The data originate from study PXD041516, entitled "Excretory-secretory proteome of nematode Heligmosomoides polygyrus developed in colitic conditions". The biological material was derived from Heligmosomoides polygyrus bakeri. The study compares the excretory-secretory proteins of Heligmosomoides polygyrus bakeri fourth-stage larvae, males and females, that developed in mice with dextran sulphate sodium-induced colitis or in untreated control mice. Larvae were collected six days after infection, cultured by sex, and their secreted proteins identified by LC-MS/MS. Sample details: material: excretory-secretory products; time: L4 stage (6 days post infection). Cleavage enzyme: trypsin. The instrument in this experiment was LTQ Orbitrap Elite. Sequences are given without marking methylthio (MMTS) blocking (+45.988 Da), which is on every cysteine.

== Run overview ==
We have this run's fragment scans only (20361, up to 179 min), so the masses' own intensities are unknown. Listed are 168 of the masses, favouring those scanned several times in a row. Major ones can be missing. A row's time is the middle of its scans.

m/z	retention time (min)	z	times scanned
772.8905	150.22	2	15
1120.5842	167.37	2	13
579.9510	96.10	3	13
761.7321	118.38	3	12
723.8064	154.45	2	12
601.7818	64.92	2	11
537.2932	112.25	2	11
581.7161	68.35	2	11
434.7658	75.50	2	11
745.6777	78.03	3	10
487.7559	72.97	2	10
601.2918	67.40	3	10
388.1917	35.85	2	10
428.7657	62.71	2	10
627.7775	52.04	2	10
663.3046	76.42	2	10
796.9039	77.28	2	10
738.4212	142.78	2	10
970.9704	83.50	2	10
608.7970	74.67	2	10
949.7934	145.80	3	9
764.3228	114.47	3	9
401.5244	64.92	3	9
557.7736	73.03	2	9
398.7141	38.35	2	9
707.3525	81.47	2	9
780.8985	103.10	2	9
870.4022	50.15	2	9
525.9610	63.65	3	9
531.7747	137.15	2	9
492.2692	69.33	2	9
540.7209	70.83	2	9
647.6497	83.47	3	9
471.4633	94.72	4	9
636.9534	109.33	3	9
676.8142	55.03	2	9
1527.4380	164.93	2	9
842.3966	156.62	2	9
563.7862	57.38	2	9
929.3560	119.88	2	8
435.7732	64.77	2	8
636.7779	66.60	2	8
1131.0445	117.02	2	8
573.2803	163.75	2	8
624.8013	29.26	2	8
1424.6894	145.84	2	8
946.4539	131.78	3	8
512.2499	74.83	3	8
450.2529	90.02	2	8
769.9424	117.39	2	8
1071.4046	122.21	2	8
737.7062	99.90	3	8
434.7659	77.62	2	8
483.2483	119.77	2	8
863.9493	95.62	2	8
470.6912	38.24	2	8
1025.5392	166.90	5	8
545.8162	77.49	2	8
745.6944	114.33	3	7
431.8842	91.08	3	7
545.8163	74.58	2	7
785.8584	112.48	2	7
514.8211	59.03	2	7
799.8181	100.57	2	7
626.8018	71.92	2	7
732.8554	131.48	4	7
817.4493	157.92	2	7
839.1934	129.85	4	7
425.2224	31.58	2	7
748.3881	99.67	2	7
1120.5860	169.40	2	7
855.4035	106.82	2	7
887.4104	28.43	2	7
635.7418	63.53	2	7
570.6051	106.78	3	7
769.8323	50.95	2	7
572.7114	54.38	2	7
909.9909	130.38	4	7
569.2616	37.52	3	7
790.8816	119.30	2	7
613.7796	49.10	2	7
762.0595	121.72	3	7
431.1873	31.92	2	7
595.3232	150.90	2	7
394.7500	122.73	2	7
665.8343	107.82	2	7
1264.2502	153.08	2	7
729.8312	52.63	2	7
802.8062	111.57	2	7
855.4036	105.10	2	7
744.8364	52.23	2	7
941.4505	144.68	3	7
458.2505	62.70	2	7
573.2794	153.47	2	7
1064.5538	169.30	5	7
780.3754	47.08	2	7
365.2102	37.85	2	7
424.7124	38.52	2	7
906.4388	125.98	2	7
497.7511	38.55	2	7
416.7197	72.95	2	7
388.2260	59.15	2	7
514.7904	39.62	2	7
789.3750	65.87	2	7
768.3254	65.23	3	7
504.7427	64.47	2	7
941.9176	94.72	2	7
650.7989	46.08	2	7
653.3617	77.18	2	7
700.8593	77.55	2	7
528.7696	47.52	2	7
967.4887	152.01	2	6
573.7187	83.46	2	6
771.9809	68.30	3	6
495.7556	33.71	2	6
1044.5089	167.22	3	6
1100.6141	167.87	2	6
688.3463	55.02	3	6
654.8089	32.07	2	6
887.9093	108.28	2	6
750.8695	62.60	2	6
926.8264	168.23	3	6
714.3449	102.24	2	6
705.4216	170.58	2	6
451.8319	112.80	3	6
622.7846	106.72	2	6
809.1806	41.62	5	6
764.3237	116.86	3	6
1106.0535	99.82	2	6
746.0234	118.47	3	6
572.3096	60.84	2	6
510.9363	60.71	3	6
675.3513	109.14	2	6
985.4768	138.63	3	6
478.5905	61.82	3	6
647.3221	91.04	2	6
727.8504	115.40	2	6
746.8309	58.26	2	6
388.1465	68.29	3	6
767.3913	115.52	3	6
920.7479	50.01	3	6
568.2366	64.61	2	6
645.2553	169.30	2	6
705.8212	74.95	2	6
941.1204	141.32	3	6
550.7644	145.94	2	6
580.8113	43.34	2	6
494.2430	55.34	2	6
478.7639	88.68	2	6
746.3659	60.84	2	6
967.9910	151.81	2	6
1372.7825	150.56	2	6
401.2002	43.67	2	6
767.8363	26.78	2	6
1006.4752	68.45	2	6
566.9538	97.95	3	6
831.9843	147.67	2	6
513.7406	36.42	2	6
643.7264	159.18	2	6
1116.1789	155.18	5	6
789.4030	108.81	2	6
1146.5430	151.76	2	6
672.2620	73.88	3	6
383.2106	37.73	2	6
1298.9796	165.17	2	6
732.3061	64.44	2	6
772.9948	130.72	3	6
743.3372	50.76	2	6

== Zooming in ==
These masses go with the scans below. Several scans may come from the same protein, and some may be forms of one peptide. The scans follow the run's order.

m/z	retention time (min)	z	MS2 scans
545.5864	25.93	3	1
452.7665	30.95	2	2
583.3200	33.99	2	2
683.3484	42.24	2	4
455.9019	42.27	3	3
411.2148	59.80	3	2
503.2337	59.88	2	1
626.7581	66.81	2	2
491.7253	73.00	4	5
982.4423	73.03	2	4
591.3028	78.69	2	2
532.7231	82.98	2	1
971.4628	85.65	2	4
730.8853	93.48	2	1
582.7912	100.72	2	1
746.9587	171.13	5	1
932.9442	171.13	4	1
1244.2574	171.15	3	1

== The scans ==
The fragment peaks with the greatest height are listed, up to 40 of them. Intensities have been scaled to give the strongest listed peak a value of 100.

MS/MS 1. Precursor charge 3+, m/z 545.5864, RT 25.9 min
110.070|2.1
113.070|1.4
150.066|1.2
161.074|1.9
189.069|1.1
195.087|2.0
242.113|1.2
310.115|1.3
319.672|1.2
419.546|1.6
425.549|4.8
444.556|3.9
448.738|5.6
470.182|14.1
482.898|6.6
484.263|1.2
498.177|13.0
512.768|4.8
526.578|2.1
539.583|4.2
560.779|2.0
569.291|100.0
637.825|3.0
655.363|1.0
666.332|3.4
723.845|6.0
Top hit: GMDGHP(+15.99)GAP(+15.99)GAP(+15.99)GRPGR
Confidence: doubtful, 35%
Runners-up: GMDGHP(+15.99)GAP(+15.99)GAPGRP(+15.99)GR (doubtful, 35%); none of these (doubtful, 30%)
The doubt is over which residue is modified.
Fragment matches (best match):
110.070|2.1 <immonium H>
113.070|1.4 <?>
150.066|1.2 <?>
161.074|1.9 <a2>
189.069|1.1 <b2>
195.087|2.0 <internal GH>
242.113|1.2 <internal P(+15.99)GA>
310.115|1.3 <internal DGH>
319.672|1.2 <y6-NH3++>
419.546|1.6 <?>
425.549|4.8 <?>
444.556|3.9 <y14+++>
448.738|5.6 <y9++>
470.182|14.1 <a5>
482.898|6.6 <y15+++>
484.263|1.2 <?>
498.177|13.0 <b5>
512.768|4.8 <y11++>
526.578|2.1 <y16+++>
539.583|4.2 <p-H2O+++>
560.779|2.0 <y12-NH3++>
569.291|100.0 <y12++>
637.825|3.0 <y13++>
655.363|1.0 <y6>
666.332|3.4 <y14++>
723.845|6.0 <y15++>

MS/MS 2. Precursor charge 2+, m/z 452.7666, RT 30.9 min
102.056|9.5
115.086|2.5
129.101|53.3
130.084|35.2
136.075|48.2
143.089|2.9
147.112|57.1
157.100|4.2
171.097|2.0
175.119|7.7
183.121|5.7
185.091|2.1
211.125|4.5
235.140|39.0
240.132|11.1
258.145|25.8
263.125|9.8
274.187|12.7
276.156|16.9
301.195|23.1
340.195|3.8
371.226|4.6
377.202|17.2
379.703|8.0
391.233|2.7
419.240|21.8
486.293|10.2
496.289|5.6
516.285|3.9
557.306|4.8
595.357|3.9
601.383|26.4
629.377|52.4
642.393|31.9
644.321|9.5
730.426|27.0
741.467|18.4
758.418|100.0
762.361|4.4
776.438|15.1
Top hit: YVRPIEK
Confidence: confident, 99%
Runners-up: -
Fragment matches:
102.056|9.5 <immonium E>
115.086|2.5 <?>
129.101|53.3 <y1-H2O>
130.084|35.2 <y1-NH3>
136.075|48.2 <immonium Y>
143.089|2.9 <?>
147.112|57.1 <y1>
157.100|4.2 <?>
171.097|2.0 <?>
175.119|7.7 <?>
183.121|5.7 <?>
185.091|2.1 <?>
211.125|4.5 <?>
235.140|39.0 <a2>
240.132|11.1 <?>
258.145|25.8 <y2-H2O>
263.125|9.8 <?>
274.187|12.7 <?>
276.156|16.9 <y2>
301.195|23.1 <?>
340.195|3.8 <?>
371.226|4.6 <y3-H2O>
377.202|17.2 <?>
379.703|8.0 <?>
391.233|2.7 <?>
419.240|21.8 <b3>
486.293|10.2 <y4>
496.289|5.6 <internal RPIE>
516.285|3.9 <b4>
557.306|4.8 <?>
595.357|3.9 <?>
601.383|26.4 <a5>
629.377|52.4 <b5>
642.393|31.9 <y5>
644.321|9.5 <?>
730.426|27.0 <a6>
741.467|18.4 <y6>
758.418|100.0 <b6>
762.361|4.4 <?>
776.438|15.1 <?>

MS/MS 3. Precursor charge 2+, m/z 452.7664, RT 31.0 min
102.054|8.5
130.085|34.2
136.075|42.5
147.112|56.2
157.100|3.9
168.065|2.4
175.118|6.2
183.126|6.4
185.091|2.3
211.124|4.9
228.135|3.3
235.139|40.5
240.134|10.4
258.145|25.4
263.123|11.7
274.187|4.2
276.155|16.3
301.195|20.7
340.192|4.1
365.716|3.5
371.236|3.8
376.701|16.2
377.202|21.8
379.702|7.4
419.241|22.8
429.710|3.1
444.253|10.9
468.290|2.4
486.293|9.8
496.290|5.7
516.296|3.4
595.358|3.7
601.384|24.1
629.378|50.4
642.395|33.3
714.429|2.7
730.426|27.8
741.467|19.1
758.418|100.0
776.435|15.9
The same precursor as scan 2 and at about the same time. The peaks in common include that scan's b4, b5, b6, y1, y2, y4, y5 and y6.
Top hit: YVRPIEK
Confidence: confident, 99%
Runners-up: -
Fragment matches:
102.054|8.5 <immonium E>
130.085|34.2 <y1-NH3>
136.075|42.5 <immonium Y>
147.112|56.2 <y1>
157.100|3.9 <?>
168.065|2.4 <?>
175.118|6.2 <?>
183.126|6.4 <?>
185.091|2.3 <?>
211.124|4.9 <?>
228.135|3.3 <?>
235.139|40.5 <y4-NH3++>
240.134|10.4 <?>
258.145|25.4 <y2-H2O>
263.123|11.7 <?>
274.187|4.2 <?>
276.155|16.3 <y2>
301.195|20.7 <?>
340.192|4.1 <?>
365.716|3.5 <?>
371.236|3.8 <y6++>
376.701|16.2 <?>
377.202|21.8 <?>
379.702|7.4 <?>
419.241|22.8 <b3>
429.710|3.1 <?>
444.253|10.9 <p-NH3++>
468.290|2.4 <?>
486.293|9.8 <y4>
496.290|5.7 <internal RPIE>
516.296|3.4 <b4>
595.358|3.7 <?>
601.384|24.1 <a5>
629.378|50.4 <b5>
642.395|33.3 <y5>
714.429|2.7 <?>
730.426|27.8 <a6>
741.467|19.1 <y6>
758.418|100.0 <b6>
776.435|15.9 <?>

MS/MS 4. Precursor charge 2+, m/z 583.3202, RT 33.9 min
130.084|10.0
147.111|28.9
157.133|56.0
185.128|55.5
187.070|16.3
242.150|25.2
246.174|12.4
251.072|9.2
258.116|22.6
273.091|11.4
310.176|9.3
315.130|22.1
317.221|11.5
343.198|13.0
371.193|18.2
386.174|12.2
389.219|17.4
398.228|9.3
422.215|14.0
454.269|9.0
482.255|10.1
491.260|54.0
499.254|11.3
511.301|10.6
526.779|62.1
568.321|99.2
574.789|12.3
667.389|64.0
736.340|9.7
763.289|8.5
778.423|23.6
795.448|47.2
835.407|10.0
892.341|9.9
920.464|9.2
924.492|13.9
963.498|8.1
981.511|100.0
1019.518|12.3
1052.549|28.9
Top hit: LAGEQVGGHAVK
Confidence: confident, 99%
Runners-up: -
Fragment matches:
130.084|10.0 <?>
147.111|28.9 <y1>
157.133|56.0 <a2>
185.128|55.5 <b2>
187.070|16.3 <internal GE>
242.150|25.2 <b3>
246.174|12.4 <?>
251.072|9.2 <?>
258.116|22.6 <?>
273.091|11.4 <?>
310.176|9.3 <?>
315.130|22.1 <internal GEQ>
317.221|11.5 <y3>
343.198|13.0 <a4>
371.193|18.2 <b4>
386.174|12.2 <?>
389.219|17.4 <?>
398.228|9.3 <y8++>
422.215|14.0 <?>
454.269|9.0 <?>
482.255|10.1 <y10-H2O++>
491.260|54.0 <y10++>
499.254|11.3 <b5>
511.301|10.6 <y5>
526.779|62.1 <y11++>
568.321|99.2 <y6>
574.789|12.3 <?>
667.389|64.0 <y7>
736.340|9.7 <?>
763.289|8.5 <?>
778.423|23.6 <y8-NH3>
795.448|47.2 <y8>
835.407|10.0 <?>
892.341|9.9 <?>
920.464|9.2 <b10>
924.492|13.9 <y9>
963.498|8.1 <y10-H2O>
981.511|100.0 <y10>
1019.518|12.3 <b11>
1052.549|28.9 <y11>

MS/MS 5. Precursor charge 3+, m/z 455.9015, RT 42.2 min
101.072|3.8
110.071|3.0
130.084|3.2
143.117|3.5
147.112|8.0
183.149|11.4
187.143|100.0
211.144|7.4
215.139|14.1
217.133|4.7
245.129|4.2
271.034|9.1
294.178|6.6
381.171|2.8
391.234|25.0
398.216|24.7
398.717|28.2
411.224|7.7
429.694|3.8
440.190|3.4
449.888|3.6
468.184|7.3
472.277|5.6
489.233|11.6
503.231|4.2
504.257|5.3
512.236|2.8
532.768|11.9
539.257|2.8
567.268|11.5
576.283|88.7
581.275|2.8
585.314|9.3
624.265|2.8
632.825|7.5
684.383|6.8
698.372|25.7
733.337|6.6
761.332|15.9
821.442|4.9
Top hit: TLSGGEHVGHPFK
Confidence: confident, 99%
Runners-up: -
Fragment matches:
101.072|3.8 <?>
110.071|3.0 <immonium H>
130.084|3.2 <y1-NH3>
143.117|3.5 <?>
147.112|8.0 <y1>
183.149|11.4 <?>
187.143|100.0 <a2>
211.144|7.4 <?>
215.139|14.1 <b2>
217.133|4.7 <internal PF-CO>
245.129|4.2 <internal PF>
271.034|9.1 <?>
294.178|6.6 <y2>
381.171|2.8 <?>
391.234|25.0 <y3>
398.216|24.7 <?>
398.717|28.2 <?>
411.224|7.7 <y7++>
429.694|3.8 <?>
440.190|3.4 <?>
449.888|3.6 <?>
468.184|7.3 <?>
472.277|5.6 <?>
489.233|11.6 <?>
503.231|4.2 <?>
504.257|5.3 <y9++>
512.236|2.8 <?>
532.768|11.9 <y10++>
539.257|2.8 <?>
567.268|11.5 <?>
576.283|88.7 <y11++>
581.275|2.8 <?>
585.314|9.3 <y5>
624.265|2.8 <?>
632.825|7.5 <y12++>
684.383|6.8 <y6>
698.372|25.7 <?>
733.337|6.6 <?>
761.332|15.9 <?>
821.442|4.9 <y7>

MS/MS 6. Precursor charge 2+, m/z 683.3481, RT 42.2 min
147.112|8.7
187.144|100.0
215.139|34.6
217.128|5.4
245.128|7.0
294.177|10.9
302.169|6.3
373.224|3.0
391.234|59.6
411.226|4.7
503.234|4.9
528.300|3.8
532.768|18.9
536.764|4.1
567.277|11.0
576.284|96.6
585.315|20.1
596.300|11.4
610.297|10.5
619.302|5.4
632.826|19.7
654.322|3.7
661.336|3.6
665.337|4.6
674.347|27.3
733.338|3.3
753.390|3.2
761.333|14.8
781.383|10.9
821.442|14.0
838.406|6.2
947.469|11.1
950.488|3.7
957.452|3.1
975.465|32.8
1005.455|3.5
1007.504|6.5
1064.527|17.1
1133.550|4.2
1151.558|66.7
Same neutral mass as scan 5, in a different charge state and at about the same time. Recurring here: scan 5's y1, y3, y5, y7, y7++, y10++, y11++ and y12++.
Top hit: TLSGGEHVGHPFK
Confidence: confident, 99%
Runners-up: -
Fragment matches:
147.112|8.7 <y1>
187.144|100.0 <a2>
215.139|34.6 <b2>
217.128|5.4 <?>
245.128|7.0 <internal PF>
294.177|10.9 <?>
302.169|6.3 <b3>
373.224|3.0 <y3-H2O>
391.234|59.6 <y3>
411.226|4.7 <y7++>
503.234|4.9 <?>
528.300|3.8 <?>
532.768|18.9 <y10++>
536.764|4.1 <b11++>
567.277|11.0 <y11-H2O++>
576.284|96.6 <y11++>
585.315|20.1 <y5>
596.300|11.4 <?>
610.297|10.5 <b12++>
619.302|5.4 <?>
632.826|19.7 <y12++>
654.322|3.7 <?>
661.336|3.6 <?>
665.337|4.6 <?>
674.347|27.3 <p-H2O++>
733.338|3.3 <?>
753.390|3.2 <a8>
761.333|14.8 <?>
781.383|10.9 <b8>
821.442|14.0 <y7>
838.406|6.2 <b9>
947.469|11.1 <a10>
950.488|3.7 <y8>
957.452|3.1 <b10-H2O>
975.465|32.8 <b10>
1005.455|3.5 <?>
1007.504|6.5 <y9>
1064.527|17.1 <y10>
1133.550|4.2 <y11-H2O>
1151.558|66.7 <y11>

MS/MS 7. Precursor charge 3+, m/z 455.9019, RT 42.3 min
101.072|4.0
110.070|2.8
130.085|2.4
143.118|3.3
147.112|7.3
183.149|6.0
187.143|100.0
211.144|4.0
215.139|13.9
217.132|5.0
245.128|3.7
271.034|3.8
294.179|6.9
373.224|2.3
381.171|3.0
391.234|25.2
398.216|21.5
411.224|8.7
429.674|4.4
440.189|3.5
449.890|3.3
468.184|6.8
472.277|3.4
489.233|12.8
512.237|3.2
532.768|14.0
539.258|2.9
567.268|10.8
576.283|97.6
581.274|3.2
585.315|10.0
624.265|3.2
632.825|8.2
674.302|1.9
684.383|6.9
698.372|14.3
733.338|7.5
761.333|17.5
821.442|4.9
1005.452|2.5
Same precursor as scan 5 and at about the same time. Recurring here: scan 5's y3, y5, y6, y7, y7++, y10++, y11++ and y12++.
Top hit: TLSGGEHVGHPFK
Confidence: confident, 99%
Runners-up: -
Fragment matches:
101.072|4.0 <?>
110.070|2.8 <immonium H>
130.085|2.4 <y1-NH3>
143.118|3.3 <?>
147.112|7.3 <y1>
183.149|6.0 <?>
187.143|100.0 <a2>
211.144|4.0 <?>
215.139|13.9 <b2>
217.132|5.0 <internal PF-CO>
245.128|3.7 <internal PF>
271.034|3.8 <?>
294.179|6.9 <y2>
373.224|2.3 <y3-H2O>
381.171|3.0 <?>
391.234|25.2 <y3>
398.216|21.5 <?>
411.224|8.7 <y7++>
429.674|4.4 <?>
440.189|3.5 <?>
449.890|3.3 <?>
468.184|6.8 <?>
472.277|3.4 <?>
489.233|12.8 <?>
512.237|3.2 <?>
532.768|14.0 <y10++>
539.258|2.9 <?>
567.268|10.8 <?>
576.283|97.6 <y11++>
581.274|3.2 <?>
585.315|10.0 <y5>
624.265|3.2 <?>
632.825|8.2 <y12++>
674.302|1.9 <?>
684.383|6.9 <y6>
698.372|14.3 <?>
733.338|7.5 <?>
761.333|17.5 <?>
821.442|4.9 <y7>
1005.452|2.5 <?>

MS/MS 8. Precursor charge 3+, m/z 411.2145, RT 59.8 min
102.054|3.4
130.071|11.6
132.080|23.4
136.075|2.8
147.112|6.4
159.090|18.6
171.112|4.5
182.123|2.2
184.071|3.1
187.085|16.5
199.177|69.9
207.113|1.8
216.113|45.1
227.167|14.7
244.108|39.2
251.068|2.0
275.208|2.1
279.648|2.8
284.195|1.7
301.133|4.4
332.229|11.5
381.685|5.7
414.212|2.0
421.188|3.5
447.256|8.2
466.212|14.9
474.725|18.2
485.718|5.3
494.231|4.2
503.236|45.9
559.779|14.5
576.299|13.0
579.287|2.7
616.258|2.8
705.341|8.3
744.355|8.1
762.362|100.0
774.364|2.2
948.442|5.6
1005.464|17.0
Top hit: IIGWGEEDGKK
Confidence: confident, 99%
Runners-up: -
Fragment matches:
102.054|3.4 <immonium E>
130.071|11.6 <?>
132.080|23.4 <?>
136.075|2.8 <?>
147.112|6.4 <y1>
159.090|18.6 <immonium W>
171.112|4.5 <internal IG>
182.123|2.2 <?>
184.071|3.1 <?>
187.085|16.5 <?>
199.177|69.9 <?>
207.113|1.8 <?>
216.113|45.1 <internal GW-CO>
227.167|14.7 <?>
244.108|39.2 <internal GW>
251.068|2.0 <?>
275.208|2.1 <y2>
279.648|2.8 <y5-H2O++>
284.195|1.7 <b3>
301.133|4.4 <?>
332.229|11.5 <y3>
381.685|5.7 <y7++>
414.212|2.0 <internal IGWG>
421.188|3.5 <?>
447.256|8.2 <y4>
466.212|14.9 <y8-NH3++>
474.725|18.2 <y8++>
485.718|5.3 <?>
494.231|4.2 <y9-H2O++>
503.236|45.9 <y9++>
559.779|14.5 <y10++>
576.299|13.0 <y5>
579.287|2.7 <?>
616.258|2.8 <?>
705.341|8.3 <y6>
744.355|8.1 <y7-H2O>
762.362|100.0 <y7>
774.364|2.2 <?>
948.442|5.6 <y8>
1005.464|17.0 <y9>

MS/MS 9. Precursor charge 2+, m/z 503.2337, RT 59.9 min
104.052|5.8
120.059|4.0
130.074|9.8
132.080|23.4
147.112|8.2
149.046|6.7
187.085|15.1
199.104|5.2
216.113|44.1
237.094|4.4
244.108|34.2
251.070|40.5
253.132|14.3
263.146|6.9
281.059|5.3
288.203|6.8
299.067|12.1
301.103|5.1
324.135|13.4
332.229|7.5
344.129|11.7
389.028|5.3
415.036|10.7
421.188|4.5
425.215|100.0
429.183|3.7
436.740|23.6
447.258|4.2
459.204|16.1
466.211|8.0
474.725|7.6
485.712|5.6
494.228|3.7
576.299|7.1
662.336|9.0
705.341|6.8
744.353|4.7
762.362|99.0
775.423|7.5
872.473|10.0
Against scan 8, this peptide measures about 226.17 Da lighter. Shared peaks include that scan's y1, y3, y4, y5, y6, y7 and y8++.
Top hit: GWGEEDGKK
Confidence: confident, 99%
Runners-up: -
Fragment matches:
104.052|5.8 <?>
120.059|4.0 <?>
130.074|9.8 <?>
132.080|23.4 <?>
147.112|8.2 <y1>
149.046|6.7 <?>
187.085|15.1 <?>
199.104|5.2 <?>
216.113|44.1 <a2>
237.094|4.4 <?>
244.108|34.2 <b2>
251.070|40.5 <?>
253.132|14.3 <?>
263.146|6.9 <?>
281.059|5.3 <?>
288.203|6.8 <?>
299.067|12.1 <?>
301.103|5.1 <?>
324.135|13.4 <?>
332.229|7.5 <y3>
344.129|11.7 <?>
389.028|5.3 <?>
415.036|10.7 <?>
421.188|4.5 <?>
425.215|100.0 <?>
429.183|3.7 <?>
436.740|23.6 <?>
447.258|4.2 <y4>
459.204|16.1 <?>
466.211|8.0 <y8-NH3++>
474.725|7.6 <y8++>
485.712|5.6 <?>
494.228|3.7 <p-H2O++>
576.299|7.1 <y5>
662.336|9.0 <?>
705.341|6.8 <y6>
744.353|4.7 <y7-H2O>
762.362|99.0 <y7>
775.423|7.5 <?>
872.473|10.0 <?>

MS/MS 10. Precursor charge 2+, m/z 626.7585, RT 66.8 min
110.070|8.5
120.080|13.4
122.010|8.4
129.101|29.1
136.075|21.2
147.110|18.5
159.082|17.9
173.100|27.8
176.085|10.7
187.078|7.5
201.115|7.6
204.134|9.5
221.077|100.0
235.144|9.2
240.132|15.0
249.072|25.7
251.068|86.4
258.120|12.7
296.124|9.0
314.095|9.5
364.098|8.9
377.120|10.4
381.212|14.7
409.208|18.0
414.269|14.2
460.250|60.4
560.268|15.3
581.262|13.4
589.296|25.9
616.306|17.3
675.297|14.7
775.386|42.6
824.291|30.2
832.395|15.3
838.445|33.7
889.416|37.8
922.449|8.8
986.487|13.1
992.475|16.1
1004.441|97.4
Top hit: CVDGGWQ(+0.98)PTSR
Confidence: confident, 99%
Runners-up: -
Fragment matches:
110.070|8.5 <?>
120.080|13.4 <?>
122.010|8.4 <a1>
129.101|29.1 <?>
136.075|21.2 <?>
147.110|18.5 <?>
159.082|17.9 <?>
173.100|27.8 <?>
176.085|10.7 <?>
187.078|7.5 <?>
201.115|7.6 <?>
204.134|9.5 <?>
221.077|100.0 <a2>
235.144|9.2 <?>
240.132|15.0 <?>
249.072|25.7 <b2>
251.068|86.4 <?>
258.120|12.7 <?>
296.124|9.0 <?>
314.095|9.5 <?>
364.098|8.9 <b3>
377.120|10.4 <?>
381.212|14.7 <?>
409.208|18.0 <?>
414.269|14.2 <?>
460.250|60.4 <y4>
560.268|15.3 <?>
581.262|13.4 <?>
589.296|25.9 <y5>
616.306|17.3 <?>
675.297|14.7 <?>
775.386|42.6 <?>
824.291|30.2 <?>
832.395|15.3 <y7>
838.445|33.7 <?>
889.416|37.8 <y8>
922.449|8.8 <?>
986.487|13.1 <?>
992.475|16.1 <?>
1004.441|97.4 <y9>

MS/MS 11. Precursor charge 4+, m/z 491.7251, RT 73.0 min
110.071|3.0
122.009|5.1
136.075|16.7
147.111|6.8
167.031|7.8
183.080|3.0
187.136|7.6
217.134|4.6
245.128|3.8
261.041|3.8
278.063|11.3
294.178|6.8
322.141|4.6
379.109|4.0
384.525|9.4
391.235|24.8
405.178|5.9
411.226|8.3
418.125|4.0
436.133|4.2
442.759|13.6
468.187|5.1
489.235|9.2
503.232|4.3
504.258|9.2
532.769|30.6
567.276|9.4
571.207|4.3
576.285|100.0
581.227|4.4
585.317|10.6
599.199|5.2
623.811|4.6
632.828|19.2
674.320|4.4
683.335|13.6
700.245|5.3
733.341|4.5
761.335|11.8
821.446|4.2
Relative to scan 7, the neutral mass is about 598.19 Da heavier. Recurring here: that scan's y1, y3, y5, y7, y7++, y10++, y11++ and y12++.
Top hit: CQTGYTLSGGEHVGHPFK
Confidence: confident, 99%
Runners-up: -
Fragment matches:
110.071|3.0 <immonium H>
122.009|5.1 <a1>
136.075|16.7 <immonium Y>
147.111|6.8 <y1>
167.031|7.8 <?>
183.080|3.0 <?>
187.136|7.6 <?>
217.134|4.6 <internal PF-CO>
245.128|3.8 <internal PF>
261.041|3.8 <?>
278.063|11.3 <b2>
294.178|6.8 <?>
322.141|4.6 <internal TGY>
379.109|4.0 <b3>
384.525|9.4 <y11+++>
391.235|24.8 <y3>
405.178|5.9 <?>
411.226|8.3 <y7++>
418.125|4.0 <b4-H2O>
436.133|4.2 <b4>
442.759|13.6 <?>
468.187|5.1 <?>
489.235|9.2 <?>
503.232|4.3 <?>
504.258|9.2 <y9++>
532.769|30.6 <y10++>
567.276|9.4 <y11-H2O++>
571.207|4.3 <?>
576.285|100.0 <y11++>
581.227|4.4 <?>
585.317|10.6 <y5>
599.199|5.2 <b5>
623.811|4.6 <?>
632.828|19.2 <y12++>
674.320|4.4 <?>
683.335|13.6 <?>
700.245|5.3 <b6>
733.341|4.5 <?>
761.335|11.8 <?>
821.446|4.2 <y7>

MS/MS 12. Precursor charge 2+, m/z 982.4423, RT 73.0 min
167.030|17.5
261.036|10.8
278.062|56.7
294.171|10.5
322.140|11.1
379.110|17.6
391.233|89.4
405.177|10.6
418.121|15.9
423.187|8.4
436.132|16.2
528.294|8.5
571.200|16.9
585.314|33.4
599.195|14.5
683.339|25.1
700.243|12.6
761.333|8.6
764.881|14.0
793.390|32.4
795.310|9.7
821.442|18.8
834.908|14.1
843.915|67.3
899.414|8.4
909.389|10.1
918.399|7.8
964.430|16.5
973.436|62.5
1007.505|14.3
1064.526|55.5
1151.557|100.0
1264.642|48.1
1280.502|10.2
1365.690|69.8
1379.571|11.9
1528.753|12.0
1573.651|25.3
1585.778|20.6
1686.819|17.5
Same neutral mass as scan 11, in a different charge state and at about the same time. Recurring here: scan 11's b2, b3, b4, b5, b6, y3, y5 and y7.
Top hit: CQTGYTLSGGEHVGHPFK
Confidence: confident, 99%
Runners-up: -
Fragment matches:
167.030|17.5 <?>
261.036|10.8 <b2-NH3>
278.062|56.7 <b2>
294.171|10.5 <?>
322.140|11.1 <internal TGY>
379.110|17.6 <b3>
391.233|89.4 <y3>
405.177|10.6 <?>
418.121|15.9 <b4-H2O>
423.187|8.4 <internal TGYT>
436.132|16.2 <b4>
528.294|8.5 <y4>
571.200|16.9 <a5>
585.314|33.4 <y5>
599.195|14.5 <b5>
683.339|25.1 <?>
700.243|12.6 <b6>
761.333|8.6 <?>
764.881|14.0 <y14++>
793.390|32.4 <y15++>
795.310|9.7 <b7-H2O>
821.442|18.8 <y7>
834.908|14.1 <y16-H2O++>
843.915|67.3 <y16++>
899.414|8.4 <?>
909.389|10.1 <b17++>
918.399|7.8 <?>
964.430|16.5 <?>
973.436|62.5 <p-H2O++>
1007.505|14.3 <y9>
1064.526|55.5 <y10>
1151.557|100.0 <y11>
1264.642|48.1 <y12>
1280.502|10.2 <b12>
1365.690|69.8 <y13>
1379.571|11.9 <b13>
1528.753|12.0 <y14>
1573.651|25.3 <b15>
1585.778|20.6 <y15>
1686.819|17.5 <y16>

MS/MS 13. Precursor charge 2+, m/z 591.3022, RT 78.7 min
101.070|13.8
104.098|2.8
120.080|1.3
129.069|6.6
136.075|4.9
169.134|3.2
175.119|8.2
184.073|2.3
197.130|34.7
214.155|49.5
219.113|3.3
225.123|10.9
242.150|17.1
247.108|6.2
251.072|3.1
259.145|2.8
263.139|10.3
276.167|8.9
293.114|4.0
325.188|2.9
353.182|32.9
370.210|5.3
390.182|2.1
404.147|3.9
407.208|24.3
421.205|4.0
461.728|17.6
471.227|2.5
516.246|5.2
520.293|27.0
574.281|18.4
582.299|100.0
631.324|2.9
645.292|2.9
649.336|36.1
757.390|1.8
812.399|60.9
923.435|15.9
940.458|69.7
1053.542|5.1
Top hit: QIQYEIMTR
Confidence: confident, 99%
Runners-up: -
Fragment matches:
101.070|13.8 <a1>
104.098|2.8 <?>
120.080|1.3 <?>
129.069|6.6 <?>
136.075|4.9 <immonium Y>
169.134|3.2 <?>
175.119|8.2 <y1>
184.073|2.3 <?>
197.130|34.7 <?>
214.155|49.5 <a2>
219.113|3.3 <?>
225.123|10.9 <b2-NH3>
242.150|17.1 <b2>
247.108|6.2 <?>
251.072|3.1 <?>
259.145|2.8 <?>
263.139|10.3 <?>
276.167|8.9 <y2>
293.114|4.0 <internal YE>
325.188|2.9 <?>
353.182|32.9 <b3-NH3>
370.210|5.3 <b3>
390.182|2.1 <y3-NH3>
404.147|3.9 <?>
407.208|24.3 <y3>
421.205|4.0 <?>
461.728|17.6 <y7-H2O++>
471.227|2.5 <?>
516.246|5.2 <b4-NH3>
520.293|27.0 <y4>
574.281|18.4 <?>
582.299|100.0 <p-H2O++>
631.324|2.9 <y5-H2O>
645.292|2.9 <b5-NH3>
649.336|36.1 <y5>
757.390|1.8 <b6-H2O>
812.399|60.9 <y6>
923.435|15.9 <y7-NH3>
940.458|69.7 <y7>
1053.542|5.1 <y8>

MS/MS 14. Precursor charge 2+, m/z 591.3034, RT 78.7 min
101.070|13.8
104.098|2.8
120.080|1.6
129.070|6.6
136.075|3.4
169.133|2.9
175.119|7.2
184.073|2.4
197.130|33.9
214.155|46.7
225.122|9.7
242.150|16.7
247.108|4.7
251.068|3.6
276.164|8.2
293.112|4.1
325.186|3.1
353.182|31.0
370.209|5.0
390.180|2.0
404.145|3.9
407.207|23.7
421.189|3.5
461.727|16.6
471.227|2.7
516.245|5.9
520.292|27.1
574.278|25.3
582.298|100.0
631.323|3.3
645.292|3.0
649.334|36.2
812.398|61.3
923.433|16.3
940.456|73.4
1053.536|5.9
Same precursor as scan 13 and at about the same time. Shared peaks include scan 13's y1, y2, y3, y4, y5, y6, y7 and y8.
Top hit: QIQYEIMTR
Confidence: confident, 99%
Runners-up: -
Fragment matches:
101.070|13.8 <a1>
104.098|2.8 <?>
120.080|1.6 <?>
129.070|6.6 <?>
136.075|3.4 <immonium Y>
169.133|2.9 <?>
175.119|7.2 <y1>
184.073|2.4 <?>
197.130|33.9 <?>
214.155|46.7 <a2>
225.122|9.7 <b2-NH3>
242.150|16.7 <b2>
247.108|4.7 <?>
251.068|3.6 <?>
276.164|8.2 <y2>
293.112|4.1 <internal YE>
325.186|3.1 <?>
353.182|31.0 <b3-NH3>
370.209|5.0 <b3>
390.180|2.0 <y3-NH3>
404.145|3.9 <?>
407.207|23.7 <y3>
421.189|3.5 <?>
461.727|16.6 <y7-H2O++>
471.227|2.7 <?>
516.245|5.9 <b4-NH3>
520.292|27.1 <y4>
574.278|25.3 <?>
582.298|100.0 <p-H2O++>
631.323|3.3 <y5-H2O>
645.292|3.0 <b5-NH3>
649.334|36.2 <y5>
812.398|61.3 <y6>
923.433|16.3 <y7-NH3>
940.456|73.4 <y7>
1053.536|5.9 <y8>

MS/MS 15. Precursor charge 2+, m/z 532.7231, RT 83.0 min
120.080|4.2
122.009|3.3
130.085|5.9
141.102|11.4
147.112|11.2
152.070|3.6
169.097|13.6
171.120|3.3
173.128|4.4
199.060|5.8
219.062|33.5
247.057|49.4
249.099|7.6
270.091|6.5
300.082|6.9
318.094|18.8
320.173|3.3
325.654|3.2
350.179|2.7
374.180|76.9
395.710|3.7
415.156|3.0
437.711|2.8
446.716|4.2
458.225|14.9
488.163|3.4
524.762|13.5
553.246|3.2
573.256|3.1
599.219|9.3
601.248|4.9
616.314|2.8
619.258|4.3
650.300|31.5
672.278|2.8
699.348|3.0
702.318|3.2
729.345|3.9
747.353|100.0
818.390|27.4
Top hit: CPAPPSGCIK
Confidence: confident, 99%
Runners-up: -
Fragment matches:
120.080|4.2 <?>
122.009|3.3 <a1>
130.085|5.9 <y1-NH3>
141.102|11.4 <internal PA-CO>
147.112|11.2 <y1>
152.070|3.6 <?>
169.097|13.6 <internal PA>
171.120|3.3 <?>
173.128|4.4 <?>
199.060|5.8 <?>
219.062|33.5 <a2>
247.057|49.4 <b2>
249.099|7.6 <?>
270.091|6.5 <?>
300.082|6.9 <b3-H2O>
318.094|18.8 <b3>
320.173|3.3 <?>
325.654|3.2 <y6++>
350.179|2.7 <?>
374.180|76.9 <y7++>
395.710|3.7 <?>
415.156|3.0 <?>
437.711|2.8 <?>
446.716|4.2 <?>
458.225|14.9 <y9++>
488.163|3.4 <internal PPSGC>
524.762|13.5 <?>
553.246|3.2 <y5>
573.256|3.1 <?>
599.219|9.3 <?>
601.248|4.9 <internal PPSGCI>
616.314|2.8 <?>
619.258|4.3 <?>
650.300|31.5 <y6>
672.278|2.8 <?>
699.348|3.0 <?>
702.318|3.2 <?>
729.345|3.9 <y7-H2O>
747.353|100.0 <y7>
818.390|27.4 <y8>

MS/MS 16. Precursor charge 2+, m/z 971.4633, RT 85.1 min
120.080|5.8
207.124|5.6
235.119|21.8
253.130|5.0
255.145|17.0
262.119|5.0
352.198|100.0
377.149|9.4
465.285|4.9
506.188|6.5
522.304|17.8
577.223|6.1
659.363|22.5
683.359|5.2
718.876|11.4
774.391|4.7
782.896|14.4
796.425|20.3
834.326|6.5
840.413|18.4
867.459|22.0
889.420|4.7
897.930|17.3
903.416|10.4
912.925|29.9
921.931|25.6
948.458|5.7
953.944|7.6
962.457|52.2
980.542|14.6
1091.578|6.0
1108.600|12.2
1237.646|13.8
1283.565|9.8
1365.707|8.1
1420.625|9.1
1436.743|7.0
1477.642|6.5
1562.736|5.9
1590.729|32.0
Top hit: unassigned

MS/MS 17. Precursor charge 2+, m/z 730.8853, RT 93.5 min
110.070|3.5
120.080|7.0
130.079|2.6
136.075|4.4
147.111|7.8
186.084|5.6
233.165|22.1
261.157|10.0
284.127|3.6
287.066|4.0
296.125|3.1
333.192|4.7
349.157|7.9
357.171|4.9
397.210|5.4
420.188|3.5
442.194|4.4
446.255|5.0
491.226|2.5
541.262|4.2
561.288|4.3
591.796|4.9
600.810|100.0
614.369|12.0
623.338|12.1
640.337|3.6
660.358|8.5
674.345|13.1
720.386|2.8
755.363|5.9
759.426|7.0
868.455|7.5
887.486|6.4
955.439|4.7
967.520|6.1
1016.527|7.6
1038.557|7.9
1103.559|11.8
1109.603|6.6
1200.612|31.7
Top hit: IFPSEQVVDEAVK
Confidence: confident, 99%
Runners-up: -
Fragment matches:
110.070|3.5 <?>
120.080|7.0 <immonium F>
130.079|2.6 <?>
136.075|4.4 <?>
147.111|7.8 <y1>
186.084|5.6 <?>
233.165|22.1 <a2>
261.157|10.0 <b2>
284.127|3.6 <?>
287.066|4.0 <?>
296.125|3.1 <?>
333.192|4.7 <?>
349.157|7.9 <?>
357.171|4.9 <?>
397.210|5.4 <?>
420.188|3.5 <?>
442.194|4.4 <internal PSEQ>
446.255|5.0 <?>
491.226|2.5 <?>
541.262|4.2 <internal PSEQV>
561.288|4.3 <y5>
591.796|4.9 <?>
600.810|100.0 <y11++>
614.369|12.0 <?>
623.338|12.1 <?>
640.337|3.6 <?>
660.358|8.5 <y6>
674.345|13.1 <y12++>
720.386|2.8 <?>
755.363|5.9 <?>
759.426|7.0 <y7>
868.455|7.5 <?>
887.486|6.4 <y8>
955.439|4.7 <?>
967.520|6.1 <?>
1016.527|7.6 <y9>
1038.557|7.9 <?>
1103.559|11.8 <y10>
1109.603|6.6 <?>
1200.612|31.7 <y11>

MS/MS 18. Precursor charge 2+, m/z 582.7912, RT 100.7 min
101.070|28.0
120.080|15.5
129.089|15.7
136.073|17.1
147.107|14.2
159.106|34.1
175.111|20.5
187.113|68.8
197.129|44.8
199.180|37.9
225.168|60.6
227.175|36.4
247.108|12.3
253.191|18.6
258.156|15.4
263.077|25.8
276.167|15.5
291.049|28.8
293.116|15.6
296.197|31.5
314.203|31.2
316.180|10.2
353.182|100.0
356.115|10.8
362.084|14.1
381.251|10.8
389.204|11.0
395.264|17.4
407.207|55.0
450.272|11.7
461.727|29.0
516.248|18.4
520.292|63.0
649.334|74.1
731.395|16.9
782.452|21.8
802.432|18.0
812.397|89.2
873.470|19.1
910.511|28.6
Compared with scan 13, the neutral mass is about 17.02 Da lighter. Recurring here: scan 13's y2, y3, y4, y5 and y6. Moved by the same mass: that scan's b3 to 353.182.
Top hit: (-17.03)-QIQYEIMTR
Confidence: confident, 98%
Runners-up: -
Fragment matches:
101.070|28.0 <immonium Q>
120.080|15.5 <?>
129.089|15.7 <?>
136.073|17.1 <?>
147.107|14.2 <?>
159.106|34.1 <?>
175.111|20.5 <?>
187.113|68.8 <?>
197.129|44.8 <a2>
199.180|37.9 <?>
225.168|60.6 <?>
227.175|36.4 <?>
247.108|12.3 <?>
253.191|18.6 <?>
258.156|15.4 <y2-H2O>
263.077|25.8 <?>
276.167|15.5 <y2>
291.049|28.8 <?>
293.116|15.6 <?>
296.197|31.5 <?>
314.203|31.2 <?>
316.180|10.2 <?>
353.182|100.0 <b3>
356.115|10.8 <?>
362.084|14.1 <?>
381.251|10.8 <?>
389.204|11.0 <?>
395.264|17.4 <?>
407.207|55.0 <y3>
450.272|11.7 <?>
461.727|29.0 <y7-H2O++>
516.248|18.4 <b4>
520.292|63.0 <y4>
649.334|74.1 <y5>
731.395|16.9 <?>
782.452|21.8 <?>
802.432|18.0 <?>
812.397|89.2 <y6>
873.470|19.1 <?>
910.511|28.6 <?>

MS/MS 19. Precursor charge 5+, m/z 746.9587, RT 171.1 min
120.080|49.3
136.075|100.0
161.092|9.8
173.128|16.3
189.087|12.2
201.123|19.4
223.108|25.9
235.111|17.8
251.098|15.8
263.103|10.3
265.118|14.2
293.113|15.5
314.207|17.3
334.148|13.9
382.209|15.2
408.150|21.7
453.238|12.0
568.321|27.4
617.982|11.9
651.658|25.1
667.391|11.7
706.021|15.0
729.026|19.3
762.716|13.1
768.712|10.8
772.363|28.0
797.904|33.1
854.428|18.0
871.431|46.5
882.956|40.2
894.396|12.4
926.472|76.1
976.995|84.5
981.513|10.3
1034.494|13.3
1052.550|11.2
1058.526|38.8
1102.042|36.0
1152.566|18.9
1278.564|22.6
Top hit: GPVQAGFDVYEDFTSYTSGIYEHLAGEQVGGHAVK with an M+2 precursor
Confidence: confident, 99%
Runners-up: -
Fragment matches:
120.080|49.3 <immonium F>
136.075|100.0 <immonium Y>
161.092|9.8 <internal TS-CO>
173.128|16.3 <?>
189.087|12.2 <internal TS>
201.123|19.4 <?>
223.108|25.9 <?>
235.111|17.8 <?>
251.098|15.8 <?>
263.103|10.3 <internal FD>
265.118|14.2 <internal YT>
293.113|15.5 <internal YE>
314.207|17.3 <?>
334.148|13.9 <?>
382.209|15.2 <b4>
408.150|21.7 <?>
453.238|12.0 <?>
568.321|27.4 <y6>
617.982|11.9 <y18+++>
651.658|25.1 <?>
667.391|11.7 <y7>
706.021|15.0 <y20+++>
729.026|19.3 <?>
762.716|13.1 <?>
768.712|10.8 <y22+++>
772.363|28.0 <b8>
797.904|33.1 <y15++>
854.428|18.0 <?>
871.431|46.5 <b9>
882.956|40.2 <y17++>
894.396|12.4 <?>
926.472|76.1 <y18++>
976.995|84.5 <y19++>
981.513|10.3 <y10>
1034.494|13.3 <b10>
1052.550|11.2 <y11>
1058.526|38.8 <y20++>
1102.042|36.0 <y21++>
1152.566|18.9 <y22++>
1278.564|22.6 <b12>

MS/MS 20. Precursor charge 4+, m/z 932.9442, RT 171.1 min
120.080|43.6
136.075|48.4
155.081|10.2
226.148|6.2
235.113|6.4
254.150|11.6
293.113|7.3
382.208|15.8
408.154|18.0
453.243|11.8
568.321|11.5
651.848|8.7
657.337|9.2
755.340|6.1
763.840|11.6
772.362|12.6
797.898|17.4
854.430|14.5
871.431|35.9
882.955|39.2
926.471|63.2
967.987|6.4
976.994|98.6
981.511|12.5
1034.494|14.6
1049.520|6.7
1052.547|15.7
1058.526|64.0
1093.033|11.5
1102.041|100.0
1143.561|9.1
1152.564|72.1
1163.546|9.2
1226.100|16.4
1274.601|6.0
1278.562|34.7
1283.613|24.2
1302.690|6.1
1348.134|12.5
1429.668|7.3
Compared with scan 4, this peptide measures about 2563.12 Da heavier. Recurring here: that scan's y6, y10 and y11.
Top hit: GPVQAGFDVYEDFTSYTSGIYEHLAGEQVGGHAVK
Confidence: confident, 98%
Runners-up: -
Fragment matches:
120.080|43.6 <immonium F>
136.075|48.4 <immonium Y>
155.081|10.2 <b2>
226.148|6.2 <?>
235.113|6.4 <?>
254.150|11.6 <b3>
293.113|7.3 <internal YE>
382.208|15.8 <b4>
408.154|18.0 <?>
453.243|11.8 <b5>
568.321|11.5 <y6>
651.848|8.7 <y13++>
657.337|9.2 <b7>
755.340|6.1 <b8-NH3>
763.840|11.6 <?>
772.362|12.6 <b8>
797.898|17.4 <y15++>
854.430|14.5 <?>
871.431|35.9 <b9>
882.955|39.2 <y17++>
926.471|63.2 <y18++>
967.987|6.4 <y19-H2O++>
976.994|98.6 <y19++>
981.511|12.5 <y10>
1034.494|14.6 <b10>
1049.520|6.7 <y20-H2O++>
1052.547|15.7 <y11>
1058.526|64.0 <y20++>
1093.033|11.5 <y21-H2O++>
1102.041|100.0 <y21++>
1143.561|9.1 <y22-H2O++>
1152.564|72.1 <y22++>
1163.546|9.2 <b11>
1226.100|16.4 <y23++>
1274.601|6.0 <y24-H2O++>
1278.562|34.7 <b12>
1283.613|24.2 <y24++>
1302.690|6.1 <y13>
1348.134|12.5 <y25++>
1429.668|7.3 <y26++>

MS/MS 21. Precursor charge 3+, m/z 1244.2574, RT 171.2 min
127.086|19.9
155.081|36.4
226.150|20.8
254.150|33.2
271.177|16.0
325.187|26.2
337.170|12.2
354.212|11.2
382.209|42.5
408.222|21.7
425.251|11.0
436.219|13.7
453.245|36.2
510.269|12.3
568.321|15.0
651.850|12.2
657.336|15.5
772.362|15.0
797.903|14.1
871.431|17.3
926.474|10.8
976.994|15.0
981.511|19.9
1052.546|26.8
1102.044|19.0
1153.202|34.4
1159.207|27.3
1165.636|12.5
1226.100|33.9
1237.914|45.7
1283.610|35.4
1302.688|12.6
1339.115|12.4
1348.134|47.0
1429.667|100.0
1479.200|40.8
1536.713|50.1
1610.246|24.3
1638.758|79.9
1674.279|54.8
Top hit: GPVQAGFDVYEDFTSYTSGIYEHLAGEQVGGHAVK with an M+2 precursor
Confidence: confident, 99%
Runners-up: -
Fragment matches:
127.086|19.9 <a2>
155.081|36.4 <b2>
226.150|20.8 <?>
254.150|33.2 <b3>
271.177|16.0 <?>
325.187|26.2 <internal PVQ>
337.170|12.2 <?>
354.212|11.2 <a4>
382.209|42.5 <b4>
408.222|21.7 <?>
425.251|11.0 <a5>
436.219|13.7 <b5-NH3>
453.245|36.2 <b5>
510.269|12.3 <b6>
568.321|15.0 <y6>
651.850|12.2 <y13++>
657.336|15.5 <b7>
772.362|15.0 <b8>
797.903|14.1 <y15++>
871.431|17.3 <b9>
926.474|10.8 <y18++>
976.994|15.0 <y19++>
981.511|19.9 <y10>
1052.546|26.8 <y11>
1102.044|19.0 <y21++>
1153.202|34.4 <?>
1159.207|27.3 <y32+++>
1165.636|12.5 <y12>
1226.100|33.9 <y23++>
1237.914|45.7 <p-NH3+++>
1283.610|35.4 <y24++>
1302.688|12.6 <y13>
1339.115|12.4 <b24++>
1348.134|47.0 <y25++>
1429.667|100.0 <y26++>
1479.200|40.8 <y27++>
1536.713|50.1 <y28++>
1610.246|24.3 <y29++>
1638.758|79.9 <y30++>
1674.279|54.8 <y31++>

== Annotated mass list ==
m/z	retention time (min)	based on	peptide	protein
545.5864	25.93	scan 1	GMDGHP(+15.99)GAP(+15.99)GAP(+15.99)GRPGR (only a guess)	Col_cuticle_N domain-containing protein (A0A183FQ99), if the peptide is right
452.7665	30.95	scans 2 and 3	YVRPIEK	Pept_C1 domain-containing protein (A0A183FV18)
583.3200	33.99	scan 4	LAGEQVGGHAVK	Pept_C1 domain-containing protein (A0A183FV18)
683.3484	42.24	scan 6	TLSGGEHVGHPFK	Sushi domain-containing protein (A0A183FY74)
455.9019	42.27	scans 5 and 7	TLSGGEHVGHPFK	Sushi domain-containing protein (A0A183FY74)
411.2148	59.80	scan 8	IIGWGEEDGKK	Pept_C1 domain-containing protein (A0A183FV18)
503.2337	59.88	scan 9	GWGEEDGKK	Pept_C1 domain-containing protein (A0A183FV18)
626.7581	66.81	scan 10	CVDGGWQ(+0.98)PTSR	Sushi domain-containing protein (A0A183FY74)
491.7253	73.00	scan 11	CQTGYTLSGGEHVGHPFK	Sushi domain-containing protein (A0A183FY74)
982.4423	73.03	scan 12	CQTGYTLSGGEHVGHPFK	Sushi domain-containing protein (A0A183FY74)
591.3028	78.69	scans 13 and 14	QIQYEIMTR	Pept_C1 domain-containing protein (A0A183FV18)
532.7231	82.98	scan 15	CPAPPSGCIK	Col_cuticle_N domain-containing protein (A0A183FQ99)
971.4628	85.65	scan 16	unlabelled	-
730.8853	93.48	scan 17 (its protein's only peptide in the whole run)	IFPSEQVVDEAVK	Probable enoyl-CoA hydratase, mitochondrial (A0A183F5L4) (rests on one peptide)
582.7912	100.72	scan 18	(-17.03)-QIQYEIMTR	Pept_C1 domain-containing protein (A0A183FV18)
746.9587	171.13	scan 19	GPVQAGFDVYEDFTSYTSGIYEHLAGEQVGGHAVK with an M+2 precursor	Pept_C1 domain-containing protein (A0A183FV18)
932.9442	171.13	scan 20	GPVQAGFDVYEDFTSYTSGIYEHLAGEQVGGHAVK	Pept_C1 domain-containing protein (A0A183FV18)
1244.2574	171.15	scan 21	GPVQAGFDVYEDFTSYTSGIYEHLAGEQVGGHAVK with an M+2 precursor	Pept_C1 domain-containing protein (A0A183FV18)

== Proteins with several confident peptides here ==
- Scans 2, 3, 4, 8, 9, 13, 14, 18, 19, 20 and 21: 6 peptides of Pept_C1 domain-containing protein (HPBE_LOCUS12102, A0A183FV18). These scans cover residues 58-119 of its 160 residues.
- Scans 5, 6, 7, 10, 11 and 12: 3 peptides of Sushi domain-containing protein (HPBE_LOCUS13571, A0A183FY74). These scans cover residues 116-144 of its 150 residues.